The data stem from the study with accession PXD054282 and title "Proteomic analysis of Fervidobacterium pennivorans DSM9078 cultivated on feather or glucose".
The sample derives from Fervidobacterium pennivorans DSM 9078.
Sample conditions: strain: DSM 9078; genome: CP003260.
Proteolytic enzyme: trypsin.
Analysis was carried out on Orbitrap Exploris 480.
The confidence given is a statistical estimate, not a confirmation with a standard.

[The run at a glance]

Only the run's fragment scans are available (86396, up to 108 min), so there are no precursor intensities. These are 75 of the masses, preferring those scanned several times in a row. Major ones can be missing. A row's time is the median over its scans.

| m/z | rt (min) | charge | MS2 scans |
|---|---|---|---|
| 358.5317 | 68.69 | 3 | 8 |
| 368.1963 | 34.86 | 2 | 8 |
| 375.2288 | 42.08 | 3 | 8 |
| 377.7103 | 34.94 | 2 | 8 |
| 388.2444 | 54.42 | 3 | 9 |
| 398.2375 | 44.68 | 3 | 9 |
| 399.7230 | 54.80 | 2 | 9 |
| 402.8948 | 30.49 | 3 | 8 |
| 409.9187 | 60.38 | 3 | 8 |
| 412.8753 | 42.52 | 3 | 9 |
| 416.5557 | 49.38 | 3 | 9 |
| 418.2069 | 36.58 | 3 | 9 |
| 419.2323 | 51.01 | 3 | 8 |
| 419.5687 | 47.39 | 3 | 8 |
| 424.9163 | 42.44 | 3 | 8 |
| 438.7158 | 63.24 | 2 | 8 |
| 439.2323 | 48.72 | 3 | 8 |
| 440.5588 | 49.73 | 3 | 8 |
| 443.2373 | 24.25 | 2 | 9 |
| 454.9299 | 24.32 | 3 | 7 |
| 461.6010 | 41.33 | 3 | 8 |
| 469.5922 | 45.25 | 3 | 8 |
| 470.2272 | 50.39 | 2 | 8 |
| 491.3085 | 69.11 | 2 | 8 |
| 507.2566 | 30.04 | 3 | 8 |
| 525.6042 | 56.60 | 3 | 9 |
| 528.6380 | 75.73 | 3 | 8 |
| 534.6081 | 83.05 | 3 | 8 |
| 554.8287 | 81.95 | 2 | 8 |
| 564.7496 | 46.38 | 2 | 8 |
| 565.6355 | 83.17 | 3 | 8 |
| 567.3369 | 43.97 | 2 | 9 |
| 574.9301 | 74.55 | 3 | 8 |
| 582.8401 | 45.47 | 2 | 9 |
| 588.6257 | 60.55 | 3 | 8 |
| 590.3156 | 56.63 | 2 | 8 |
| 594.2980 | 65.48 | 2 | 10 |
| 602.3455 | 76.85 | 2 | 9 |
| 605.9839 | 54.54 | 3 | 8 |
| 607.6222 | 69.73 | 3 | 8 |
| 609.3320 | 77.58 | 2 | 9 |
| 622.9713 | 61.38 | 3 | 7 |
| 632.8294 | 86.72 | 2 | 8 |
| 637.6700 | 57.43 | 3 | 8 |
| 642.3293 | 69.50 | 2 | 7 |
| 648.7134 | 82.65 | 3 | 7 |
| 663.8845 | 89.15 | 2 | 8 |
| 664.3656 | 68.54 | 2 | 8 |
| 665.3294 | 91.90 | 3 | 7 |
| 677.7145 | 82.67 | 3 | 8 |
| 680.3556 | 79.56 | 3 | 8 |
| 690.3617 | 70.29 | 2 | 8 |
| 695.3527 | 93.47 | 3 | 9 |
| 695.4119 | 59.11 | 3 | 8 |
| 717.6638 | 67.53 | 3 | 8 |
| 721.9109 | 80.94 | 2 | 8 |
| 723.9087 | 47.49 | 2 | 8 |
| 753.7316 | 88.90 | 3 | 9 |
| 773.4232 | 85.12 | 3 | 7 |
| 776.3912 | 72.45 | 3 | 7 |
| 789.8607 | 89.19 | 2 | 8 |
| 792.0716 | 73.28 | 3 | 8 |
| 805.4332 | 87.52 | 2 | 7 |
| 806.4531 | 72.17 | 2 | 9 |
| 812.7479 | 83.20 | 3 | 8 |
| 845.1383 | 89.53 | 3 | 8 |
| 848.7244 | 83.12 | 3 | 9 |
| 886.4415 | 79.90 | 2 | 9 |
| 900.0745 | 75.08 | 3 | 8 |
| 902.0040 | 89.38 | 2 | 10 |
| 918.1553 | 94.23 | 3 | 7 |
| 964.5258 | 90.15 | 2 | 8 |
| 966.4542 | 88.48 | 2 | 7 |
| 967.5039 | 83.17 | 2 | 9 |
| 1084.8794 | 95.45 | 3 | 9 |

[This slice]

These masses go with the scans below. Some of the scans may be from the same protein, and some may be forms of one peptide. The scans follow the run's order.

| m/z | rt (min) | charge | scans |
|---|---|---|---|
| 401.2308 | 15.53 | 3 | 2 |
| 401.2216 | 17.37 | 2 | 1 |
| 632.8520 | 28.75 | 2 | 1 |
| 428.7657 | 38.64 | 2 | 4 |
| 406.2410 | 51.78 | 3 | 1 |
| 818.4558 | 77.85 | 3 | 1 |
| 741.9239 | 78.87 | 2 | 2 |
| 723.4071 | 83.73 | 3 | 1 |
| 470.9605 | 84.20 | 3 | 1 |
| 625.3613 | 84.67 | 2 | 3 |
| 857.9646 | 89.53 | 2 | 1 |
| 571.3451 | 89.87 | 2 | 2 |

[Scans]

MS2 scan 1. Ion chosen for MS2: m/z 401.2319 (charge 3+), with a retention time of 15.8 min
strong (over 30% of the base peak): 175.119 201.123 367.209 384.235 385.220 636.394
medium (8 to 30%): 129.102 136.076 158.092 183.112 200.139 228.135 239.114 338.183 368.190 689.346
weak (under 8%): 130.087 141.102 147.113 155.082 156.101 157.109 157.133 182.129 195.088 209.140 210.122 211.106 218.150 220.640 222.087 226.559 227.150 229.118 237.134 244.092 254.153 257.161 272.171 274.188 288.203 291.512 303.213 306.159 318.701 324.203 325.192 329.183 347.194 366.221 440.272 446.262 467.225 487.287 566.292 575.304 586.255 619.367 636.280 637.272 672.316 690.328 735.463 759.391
Top hit: DITHVPVHKR, probability 0.99
From: ABC-type branched-chain amino acid transport systems, ATPase component (Ferpe_0632, H9UB68)
Peak identities:
mz,ion
175.119,y1 +R
303.213,y2 +K
440.272,y3 +H
220.640,y3++
636.394,y5 +PV
318.701,y5++
735.463,y6 +V
291.512,y7+++ +H
487.287,y8++ +T
325.192,y8+++
229.118,b2 +DI
467.225,b4 +TH
566.292,b5 +V
157.109,y1-H2O
158.092,y1-NH3
619.367,y5-NH3
211.106,b2-H2O
201.123,a2
338.183,int. THV
Likely co-fragmented peptide: INEVEAK, charge 2, m/z 401.72; its peaks: y1 147.113, y2 218.150, b2 228.135, y3 347.194, y4 446.262, y5 575.304, y6 689.346

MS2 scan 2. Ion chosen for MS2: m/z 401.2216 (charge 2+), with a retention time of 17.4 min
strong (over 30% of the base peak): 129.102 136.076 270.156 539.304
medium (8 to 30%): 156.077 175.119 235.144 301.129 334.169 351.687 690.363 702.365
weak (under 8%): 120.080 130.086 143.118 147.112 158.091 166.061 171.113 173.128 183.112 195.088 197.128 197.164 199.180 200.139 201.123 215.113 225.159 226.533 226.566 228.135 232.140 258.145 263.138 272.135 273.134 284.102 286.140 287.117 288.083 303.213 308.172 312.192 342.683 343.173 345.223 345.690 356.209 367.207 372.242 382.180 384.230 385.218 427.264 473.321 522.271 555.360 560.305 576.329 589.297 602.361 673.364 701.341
Top hit: VYHGLGR, probability 0.75 / something unlisted, probability 0.25
From: ABC-type branched-chain amino acid transport systems, ATPase component (Ferpe_0632, H9UB68), if the peptide is right
Peak identities:
mz,ion
175.119,y1 +R
232.140,y2 +G
345.223,y3 +L
539.304,y5 +HG
270.156,y5++
702.365,y6 +Y
351.687,y6++
263.138,b2 +VY
158.091,y1-NH3
215.113,y2-NH3
385.218,y4-NH3
343.173,y6-NH3++
235.144,a2
143.118,int. GL-CO
171.113,int. GL
195.088,int. HG
228.135,int. GLG
273.134,int. YH-CO
301.129,int. YH
308.172,int. HGL
136.076,imm(Y)

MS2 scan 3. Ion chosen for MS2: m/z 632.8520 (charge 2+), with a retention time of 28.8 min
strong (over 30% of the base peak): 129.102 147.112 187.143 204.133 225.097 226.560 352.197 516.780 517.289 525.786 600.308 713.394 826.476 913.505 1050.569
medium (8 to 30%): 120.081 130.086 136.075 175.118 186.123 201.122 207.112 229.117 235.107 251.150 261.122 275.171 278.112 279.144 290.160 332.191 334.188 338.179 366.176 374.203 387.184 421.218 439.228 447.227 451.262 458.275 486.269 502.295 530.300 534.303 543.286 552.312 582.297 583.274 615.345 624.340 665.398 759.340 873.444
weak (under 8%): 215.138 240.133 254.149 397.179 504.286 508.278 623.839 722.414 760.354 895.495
Top hit: TIHSLIGPNGAGK, probability 0.99
From: ABC-type branched-chain amino acid transport systems, ATPase component (Ferpe_0632, H9UB68)
Peak identities:
mz,ion
147.112,y1 +K
204.133,y2 +G
275.171,y3 +A
332.191,y4 +G
543.286,y6 +PN
600.308,y7 +G
713.394,y8 +I
826.476,y9 +L
913.505,y10 +S
1050.569,y11 +H
525.786,y11++
215.138,b2 +TI
352.197,b3 +H
439.228,b4 +S
552.312,b5 +L
665.398,b6 +I
722.414,b7 +G
129.102,y1-H2O
130.086,y1-NH3
186.123,y2-H2O
895.495,y10-H2O
516.780,y11-H2O++
334.188,b3-H2O
421.218,b4-H2O
534.303,b5-H2O
187.143,a2
624.340,precursor-NH3++
201.122,int. SL
225.097,int. HS
251.150,int. IH
338.179,int. IHS
397.179,int. PNGAG
451.262,int. IHSL

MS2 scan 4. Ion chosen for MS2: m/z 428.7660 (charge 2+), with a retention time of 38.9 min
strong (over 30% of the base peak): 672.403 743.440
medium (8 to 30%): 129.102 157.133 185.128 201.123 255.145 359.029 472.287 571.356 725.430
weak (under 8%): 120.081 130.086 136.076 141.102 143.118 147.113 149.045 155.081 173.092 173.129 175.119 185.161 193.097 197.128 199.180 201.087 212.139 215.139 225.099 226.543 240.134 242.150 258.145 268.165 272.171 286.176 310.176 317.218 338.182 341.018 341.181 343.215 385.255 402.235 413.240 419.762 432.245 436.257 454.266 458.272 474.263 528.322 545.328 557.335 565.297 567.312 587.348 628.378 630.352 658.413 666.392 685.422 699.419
Top hit: none found

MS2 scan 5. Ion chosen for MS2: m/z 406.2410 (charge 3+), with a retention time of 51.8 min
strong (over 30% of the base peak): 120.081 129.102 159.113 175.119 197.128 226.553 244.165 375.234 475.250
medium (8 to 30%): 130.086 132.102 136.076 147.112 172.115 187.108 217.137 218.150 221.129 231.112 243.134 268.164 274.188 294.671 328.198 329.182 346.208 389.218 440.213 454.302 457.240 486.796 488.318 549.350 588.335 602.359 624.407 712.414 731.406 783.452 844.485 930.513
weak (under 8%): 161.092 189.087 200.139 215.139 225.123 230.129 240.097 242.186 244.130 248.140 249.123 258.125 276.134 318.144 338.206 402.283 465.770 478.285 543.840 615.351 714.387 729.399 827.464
Top hit: MLKLENITVR, probability 0.99
From: ABC-type branched-chain amino acid transport systems, ATPase component (Ferpe_0632, H9UB68)
Peak identities:
mz,ion
175.119,y1 +R
274.188,y2 +V
375.234,y3 +T
488.318,y4 +I
602.359,y5 +N
731.406,y6 +E
844.485,y7 +L
486.796,y8++ +K
615.351,b5
729.399,b6 +N
714.387,y6-NH3
827.464,y7-NH3
478.285,y8-NH3++
217.137,a2
Likely co-fragmented peptide: VSTFAYFVKR, charge 3, m/z 406.56; its peaks: b2 187.108, y3 402.283, y4 549.350, y5 712.414, y6 783.452, y7 930.513

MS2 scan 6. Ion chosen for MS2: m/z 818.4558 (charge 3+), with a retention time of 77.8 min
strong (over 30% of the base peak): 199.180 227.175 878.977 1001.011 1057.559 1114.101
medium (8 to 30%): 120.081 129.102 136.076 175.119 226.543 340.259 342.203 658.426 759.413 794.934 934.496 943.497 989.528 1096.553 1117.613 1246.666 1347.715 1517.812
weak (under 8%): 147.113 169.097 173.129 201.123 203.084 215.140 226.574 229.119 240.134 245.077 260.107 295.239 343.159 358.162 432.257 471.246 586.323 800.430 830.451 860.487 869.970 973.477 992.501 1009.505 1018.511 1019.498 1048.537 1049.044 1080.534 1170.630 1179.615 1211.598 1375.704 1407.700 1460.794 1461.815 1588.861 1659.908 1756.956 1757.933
Top hit: ILLLDEPAAGLTEKESDILKER, probability 0.99
From: ABC-type branched-chain amino acid transport systems, ATPase component (Ferpe_0632, H9UB68)
Peak identities:
mz,ion
175.119,y1 +R
432.257,y3 +KE
658.426,y5 +IL
860.487,y7 +SD
989.528,y8 +E
1117.613,y9 +K
1246.666,y10 +E
1347.715,y11 +T
1460.794,y12 +L
1517.812,y13 +G
759.413,y13++
1588.861,y14 +A
794.934,y14++
1659.908,y15 +A
830.451,y15++
1756.956,y16 +P
878.977,y16++
943.497,y17++ +E
1001.011,y18++ +D
1057.559,y19++ +L
1114.101,y20++ +L
1170.630,y21++ +L
227.175,b2 +IL
340.259,b3 +L
869.970,y16-H2O++
934.496,y17-H2O++
992.501,y18-NH3++
1048.537,y19-H2O++
1049.044,y19-NH3++
199.180,a2
169.097,int. PA
201.123,int. LD-CO
215.140,int. LT
229.119,int. LD
240.134,int. PAA
245.077,int. DE
342.203,int. LLD
358.162,int. LDE
471.246,int. LLDE

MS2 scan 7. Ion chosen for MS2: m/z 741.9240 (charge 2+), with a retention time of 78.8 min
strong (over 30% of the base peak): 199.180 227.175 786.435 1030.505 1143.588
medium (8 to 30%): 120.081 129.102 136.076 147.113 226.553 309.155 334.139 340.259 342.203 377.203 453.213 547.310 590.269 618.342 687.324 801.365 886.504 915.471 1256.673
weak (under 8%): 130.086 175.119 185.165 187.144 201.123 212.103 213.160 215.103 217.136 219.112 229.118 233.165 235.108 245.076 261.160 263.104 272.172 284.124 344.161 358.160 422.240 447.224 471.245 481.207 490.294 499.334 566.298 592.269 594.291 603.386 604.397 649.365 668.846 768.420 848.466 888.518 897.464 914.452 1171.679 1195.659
Compared with scan 6, the neutral mass is about 970.51 Da lighter. The peaks in common include that scan's b2 and b3. Shifted by that mass: that scan's y11 to 377.203 (y3 here), y13 to 547.310 (y5 here), y14 to 618.342 (y6 here), y16 to 786.435 (y8 here).
Top hit: ILLLDEPAAGLTEK, probability 0.99
From: ABC-type branched-chain amino acid transport systems, ATPase component (Ferpe_0632, H9UB68)
Peak identities:
mz,ion
147.113,y1 +K
377.203,y3 +TE
547.310,y5 +GL
618.342,y6 +A
786.435,y8 +PA
915.471,y9 +E
1030.505,y10 +D
1143.588,y11 +L
1256.673,y12 +L
227.175,b2 +IL
340.259,b3 +L
129.102,y1-H2O
130.086,y1-NH3
768.420,y8-H2O
897.464,y9-H2O
199.180,a2
201.123,int. LD-CO
229.118,int. LD
245.076,int. DE
342.203,int. LLD
358.160,int. LDE
471.245,int. LLDE
Likely co-fragmented peptide: KLFTIPGEPPNLLNPPTGC(+57.02)R, charge 3, m/z 741.06; its peaks: y1 175.119, y5 590.269, b5 603.386, y6 687.324, y7 801.365, b8 886.504, y8 914.452

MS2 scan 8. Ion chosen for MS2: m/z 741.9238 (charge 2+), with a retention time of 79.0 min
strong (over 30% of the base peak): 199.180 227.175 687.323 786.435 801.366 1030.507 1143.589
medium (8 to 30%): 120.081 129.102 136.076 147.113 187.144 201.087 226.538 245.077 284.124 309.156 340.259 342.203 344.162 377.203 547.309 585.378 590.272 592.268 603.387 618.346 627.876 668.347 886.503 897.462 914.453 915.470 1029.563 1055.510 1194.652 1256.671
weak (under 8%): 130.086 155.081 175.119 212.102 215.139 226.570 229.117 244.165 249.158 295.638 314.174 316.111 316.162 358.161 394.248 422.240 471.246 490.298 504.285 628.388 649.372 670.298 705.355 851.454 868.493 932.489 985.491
The same precursor as scan 7 and at about the same time. Recurring here: that scan's y3, y5, y6, y8, y9, y10, y11 and y12.
Top hit: ILLLDEPAAGLTEK, probability 0.99
From: ABC-type branched-chain amino acid transport systems, ATPase component (Ferpe_0632, H9UB68)
Peak identities:
mz,ion
147.113,y1 +K
377.203,y3 +TE
547.309,y5 +GL
618.346,y6 +A
786.435,y8 +PA
915.470,y9 +E
1030.507,y10 +D
1143.589,y11 +L
1256.671,y12 +L
227.175,b2 +IL
340.259,b3 +L
129.102,y1-H2O
130.086,y1-NH3
897.462,y9-H2O
199.180,a2
187.144,int. LT-CO
215.139,int. LT
229.117,int. LD
245.077,int. DE
342.203,int. LLD
358.161,int. LDE
471.246,int. LLDE
Likely co-fragmented peptide: KLFTIPGEPPNLLNPPTGC(+57.02)R, charge 3, m/z 741.06; its peaks: y1 175.119, y5 590.272, b5 603.387, y6 687.323, y7 801.366, b8 886.503, y8 914.453, b11 1194.652

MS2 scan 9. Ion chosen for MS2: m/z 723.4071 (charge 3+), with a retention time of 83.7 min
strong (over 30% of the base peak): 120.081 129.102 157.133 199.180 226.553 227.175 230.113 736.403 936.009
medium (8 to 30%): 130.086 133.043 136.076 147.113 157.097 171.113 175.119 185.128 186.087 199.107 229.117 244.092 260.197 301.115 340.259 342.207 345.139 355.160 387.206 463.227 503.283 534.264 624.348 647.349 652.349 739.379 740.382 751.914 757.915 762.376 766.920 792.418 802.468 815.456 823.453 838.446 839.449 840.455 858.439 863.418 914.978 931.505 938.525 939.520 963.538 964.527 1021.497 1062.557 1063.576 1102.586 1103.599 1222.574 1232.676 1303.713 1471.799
Against scan 6, this peptide measures about 285.15 Da lighter. Recurring here: scan 6's b2 and b3. Moved by the same mass: scan 6's y3 to 147.113 (y1 here), y11 to 1062.557 (y9 here), y13 to 1232.676 (y11 here), y14 to 1303.713 (y12 here), y16 to 1471.799 (y14 here).
Top hit: ILLLDEPAAGLTEKESDILK, probability 0.90
From: ABC-type branched-chain amino acid transport systems, ATPase component (Ferpe_0632, H9UB68)
Peak identities:
mz,ion
147.113,y1 +K
260.197,y2 +L
1062.557,y9
1232.676,y11 +GL
1303.713,y12 +A
1471.799,y14 +PA
736.403,y14++
858.439,y16++ +DE
914.978,y17++ +L
227.175,b2 +IL
340.259,b3 +L
129.102,y1-H2O
130.086,y1-NH3
815.456,y7-NH3
792.418,y15-NH3++
199.180,a2

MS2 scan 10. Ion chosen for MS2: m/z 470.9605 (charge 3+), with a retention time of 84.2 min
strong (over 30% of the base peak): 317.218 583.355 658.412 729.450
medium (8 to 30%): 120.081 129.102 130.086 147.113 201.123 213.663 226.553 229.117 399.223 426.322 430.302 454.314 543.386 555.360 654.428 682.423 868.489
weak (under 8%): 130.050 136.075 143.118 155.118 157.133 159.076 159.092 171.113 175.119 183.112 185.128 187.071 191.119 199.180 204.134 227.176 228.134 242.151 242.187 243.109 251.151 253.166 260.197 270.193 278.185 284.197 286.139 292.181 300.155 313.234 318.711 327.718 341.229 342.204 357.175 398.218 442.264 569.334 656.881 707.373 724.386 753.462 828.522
Top hit: LRAIEVADLLGIK, probability 0.99
From: ABC-type branched-chain amino acid transport systems, ATPase component (Ferpe_0632, H9UB68)
Peak identities:
mz,ion
147.113,y1 +K
260.197,y2 +I
317.218,y3 +G
430.302,y4 +L
543.386,y5 +L
658.412,y6 +D
729.450,y7 +A
828.522,y8 +V
270.193,b2 +LR
341.229,b3 +A
454.314,b4 +I
583.355,b5 +E
292.181,b5++
682.423,b6 +V
753.462,b7 +A
868.489,b8 +D
129.102,y1-H2O
130.086,y1-NH3
242.187,y2-H2O
253.166,b2-NH3
313.234,a3
555.360,a5
654.428,a6
143.118,int. VA-CO
157.133,int. AI-CO
159.076,int. AD-CO
171.113,int. VA
185.128,int. AI
187.071,int. AD
199.180,int. LL-CO
201.123,int. EV-CO
227.176,int. LL
229.117,int. EV
284.197,int. LLG
286.139,int. VAD
300.155,int. EVA
342.204,int. IEV
399.223,int. VADL

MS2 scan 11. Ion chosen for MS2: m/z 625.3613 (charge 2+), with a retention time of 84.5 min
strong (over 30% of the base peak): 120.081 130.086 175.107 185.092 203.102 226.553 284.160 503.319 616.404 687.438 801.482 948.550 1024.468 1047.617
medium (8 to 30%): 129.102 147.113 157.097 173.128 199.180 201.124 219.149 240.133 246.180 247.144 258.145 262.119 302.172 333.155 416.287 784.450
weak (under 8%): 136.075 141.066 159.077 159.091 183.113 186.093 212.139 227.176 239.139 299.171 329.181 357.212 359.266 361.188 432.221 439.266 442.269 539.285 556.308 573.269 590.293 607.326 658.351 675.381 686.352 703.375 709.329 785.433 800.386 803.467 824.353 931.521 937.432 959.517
Top hit: TTVFNAISGLVK, probability 0.99
From: ABC-type branched-chain amino acid transport systems, ATPase component (Ferpe_0632, H9UB68)
Peak identities:
mz,ion
147.113,y1 +K
246.180,y2 +V
359.266,y3 +L
416.287,y4 +G
503.319,y5 +S
616.404,y6 +I
687.438,y7 +A
801.482,y8 +N
948.550,y9 +F
1047.617,y10 +V
203.102,b2 +TT
302.172,b3 +V
129.102,y1-H2O
130.086,y1-NH3
784.450,y8-NH3
931.521,y9-NH3
185.092,b2-H2O
284.160,b3-H2O
175.107,a2
173.128,int. TV-CO
183.113,int. TV-H2O
201.124,int. TV
219.149,int. VF-CO
240.133,int. ISG-H2O
247.144,int. VF
258.145,int. ISG
262.119,int. FN
299.171,int. NAI
329.181,int. AISG
333.155,int. FNA
357.212,int. SGLV
361.188,int. VFN
432.221,int. VFNA
120.081,imm(F)

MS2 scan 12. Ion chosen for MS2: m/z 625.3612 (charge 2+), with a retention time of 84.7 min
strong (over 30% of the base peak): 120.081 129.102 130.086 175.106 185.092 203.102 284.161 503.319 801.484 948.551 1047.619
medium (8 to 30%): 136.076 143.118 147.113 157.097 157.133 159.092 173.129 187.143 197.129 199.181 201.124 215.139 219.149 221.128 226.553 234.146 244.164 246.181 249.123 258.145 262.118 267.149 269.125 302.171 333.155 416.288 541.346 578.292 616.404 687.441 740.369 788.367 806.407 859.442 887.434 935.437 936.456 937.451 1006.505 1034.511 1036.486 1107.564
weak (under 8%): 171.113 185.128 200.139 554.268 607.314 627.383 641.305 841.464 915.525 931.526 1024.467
The same precursor as scan 11 and at about the same time. Recurring here: scan 11's y2, y4, y5, y6, y7, y8, y9 and y10.
Top hit: TTVFNAISGLVK, probability 0.99
From: ABC-type branched-chain amino acid transport systems, ATPase component (Ferpe_0632, H9UB68)
Peak identities:
mz,ion
147.113,y1 +K
246.181,y2 +V
416.288,y4 +GL
503.319,y5 +S
616.404,y6 +I
687.441,y7 +A
801.484,y8 +N
948.551,y9 +F
1047.619,y10 +V
203.102,b2 +TT
302.171,b3 +V
129.102,y1-H2O
130.086,y1-NH3
931.526,y9-NH3
185.092,b2-H2O
284.161,b3-H2O
175.106,a2
143.118,int. GL-CO
157.133,int. AI-CO
171.113,int. GL
173.129,int. TV-CO
185.128,int. AI
201.124,int. TV
258.145,int. ISG
262.118,int. FN
333.155,int. FNA
120.081,imm(F)

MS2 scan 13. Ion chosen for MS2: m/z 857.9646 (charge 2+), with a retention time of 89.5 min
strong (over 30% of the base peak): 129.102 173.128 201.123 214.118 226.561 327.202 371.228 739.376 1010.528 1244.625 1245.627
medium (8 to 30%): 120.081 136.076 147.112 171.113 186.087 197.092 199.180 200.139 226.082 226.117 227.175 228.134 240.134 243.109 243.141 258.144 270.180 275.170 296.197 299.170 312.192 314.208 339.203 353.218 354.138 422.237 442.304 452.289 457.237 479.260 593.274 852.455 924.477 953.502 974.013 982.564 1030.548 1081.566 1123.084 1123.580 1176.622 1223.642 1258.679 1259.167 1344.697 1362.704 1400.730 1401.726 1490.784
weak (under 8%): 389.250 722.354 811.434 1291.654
Top hit: SILGVYAGTLPYGFQK via the M+1 peak, probability 0.99
From: ABC-type branched-chain amino acid transport systems, ATPase component (Ferpe_0632, H9UB68)
Peak identities:
mz,ion
147.112,y1 +K
275.170,y2 +Q
422.237,y3 +F
479.260,y4 +G
739.376,y6 +PY
852.455,y7 +L
953.502,y8 +T
1010.528,y9 +G
1081.566,y10 +A
1244.625,y11 +Y
1400.730,y13 +GV
201.123,b2 +SI
314.208,b3 +L
371.228,b4 +G
129.102,y1-H2O
258.144,y2-NH3
722.354,y6-NH3
296.197,b3-H2O
353.218,b4-H2O
452.289,b5-H2O
173.128,a2
171.113,int. LG
199.180,int. IL-CO
227.175,int. IL
270.180,int. LGV
312.192,int. TLP
593.274,int. PYGFQ
120.081,imm(F)
136.076,imm(Y)
1245.627,y11 isotope
1401.726,y13 isotope

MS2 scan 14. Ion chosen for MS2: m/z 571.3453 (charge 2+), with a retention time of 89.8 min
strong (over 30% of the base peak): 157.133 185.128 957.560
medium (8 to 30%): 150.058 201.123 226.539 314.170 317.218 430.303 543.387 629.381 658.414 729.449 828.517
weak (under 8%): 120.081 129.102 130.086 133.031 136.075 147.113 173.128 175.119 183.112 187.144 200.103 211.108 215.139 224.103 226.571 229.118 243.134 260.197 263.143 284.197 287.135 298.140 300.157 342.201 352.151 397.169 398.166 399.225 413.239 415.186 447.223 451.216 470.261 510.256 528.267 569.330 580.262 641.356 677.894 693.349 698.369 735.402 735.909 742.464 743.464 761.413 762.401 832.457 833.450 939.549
Against scan 10, this peptide measures about 269.18 Da lighter. The peaks in common include scan 10's y1, y2, y3, y4, y5, y6, y7 and y8. Moved by the same mass: that scan's b4 to 185.128 (b2 here), b5 to 314.170 (b3 here), b6 to 413.239 (b4 here).
Top hit: AIEVADLLGIK, probability 0.99
From: ABC-type branched-chain amino acid transport systems, ATPase component (Ferpe_0632, H9UB68)
Peak identities:
mz,ion
147.113,y1 +K
260.197,y2 +I
317.218,y3 +G
430.303,y4 +L
543.387,y5 +L
658.414,y6 +D
729.449,y7 +A
828.517,y8 +V
957.560,y9 +E
185.128,b2 +AI
314.170,b3 +E
413.239,b4 +V
129.102,y1-H2O
130.086,y1-NH3
939.549,y9-H2O
157.133,a2
201.123,int. EV-CO
211.108,int. EV-H2O
215.139,int. IE-CO
229.118,int. EV
243.134,int. IE
284.197,int. LLG
300.157,int. EVA
342.201,int. IEV
399.225,int. VADL

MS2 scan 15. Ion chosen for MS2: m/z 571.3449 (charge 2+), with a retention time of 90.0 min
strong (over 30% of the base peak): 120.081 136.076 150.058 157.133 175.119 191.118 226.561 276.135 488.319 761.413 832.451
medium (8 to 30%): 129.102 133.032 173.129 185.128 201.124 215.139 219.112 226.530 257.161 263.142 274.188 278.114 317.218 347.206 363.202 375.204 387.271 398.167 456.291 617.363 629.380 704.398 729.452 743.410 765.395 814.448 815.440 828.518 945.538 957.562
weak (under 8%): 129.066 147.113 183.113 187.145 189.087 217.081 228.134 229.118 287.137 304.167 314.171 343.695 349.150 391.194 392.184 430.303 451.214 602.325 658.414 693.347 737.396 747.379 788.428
The same precursor as scan 14 and at about the same time. Recurring here: that scan's b3, y1, y3, y4, y6, y7, y8 and y9.
Top hit: AIEVADLLGIK, probability 0.90
From: ABC-type branched-chain amino acid transport systems, ATPase component (Ferpe_0632, H9UB68)
Peak identities:
mz,ion
147.113,y1 +K
317.218,y3 +GI
430.303,y4 +L
658.414,y6 +DL
729.452,y7 +A
828.518,y8 +V
957.562,y9 +E
185.128,b2 +AI
314.171,b3 +E
129.102,y1-H2O
157.133,a2

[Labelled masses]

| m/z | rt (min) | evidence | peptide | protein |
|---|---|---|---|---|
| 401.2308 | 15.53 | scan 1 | DITHVPVHKR | ABC-type branched-chain amino acid transport systems, ATPase component (H9UB68) |
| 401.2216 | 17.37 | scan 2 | VYHGLGR (uncertain) | ABC-type branched-chain amino acid transport systems, ATPase component (H9UB68), if the peptide is right |
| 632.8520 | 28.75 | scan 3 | TIHSLIGPNGAGK | ABC-type branched-chain amino acid transport systems, ATPase component (H9UB68) |
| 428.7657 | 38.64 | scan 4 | unknown | - |
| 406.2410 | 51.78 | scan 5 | MLKLENITVR | ABC-type branched-chain amino acid transport systems, ATPase component (H9UB68) |
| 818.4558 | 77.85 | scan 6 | ILLLDEPAAGLTEKESDILKER | ABC-type branched-chain amino acid transport systems, ATPase component (H9UB68) |
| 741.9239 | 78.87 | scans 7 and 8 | ILLLDEPAAGLTEK | ABC-type branched-chain amino acid transport systems, ATPase component (H9UB68) |
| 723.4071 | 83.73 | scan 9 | ILLLDEPAAGLTEKESDILK | ABC-type branched-chain amino acid transport systems, ATPase component (H9UB68) |
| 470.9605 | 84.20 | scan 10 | LRAIEVADLLGIK | ABC-type branched-chain amino acid transport systems, ATPase component (H9UB68) |
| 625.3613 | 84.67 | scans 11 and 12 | TTVFNAISGLVK | ABC-type branched-chain amino acid transport systems, ATPase component (H9UB68) |
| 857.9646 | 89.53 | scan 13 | SILGVYAGTLPYGFQK via the M+1 peak | ABC-type branched-chain amino acid transport systems, ATPase component (H9UB68) |
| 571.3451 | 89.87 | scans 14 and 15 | AIEVADLLGIK | ABC-type branched-chain amino acid transport systems, ATPase component (H9UB68) |

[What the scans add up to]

- Scans 1, 3, 5, 6, 7, 8, 9, 10, 11, 12, 13, 14 and 15: 10 peptides of ABC-type branched-chain amino acid transport systems, ATPase component (Ferpe_0632, H9UB68). These scans cover residues 1-10, 28-52, 63-72, 127-155 and 169-190 of its 254 residues. Scan 2 may belong here too.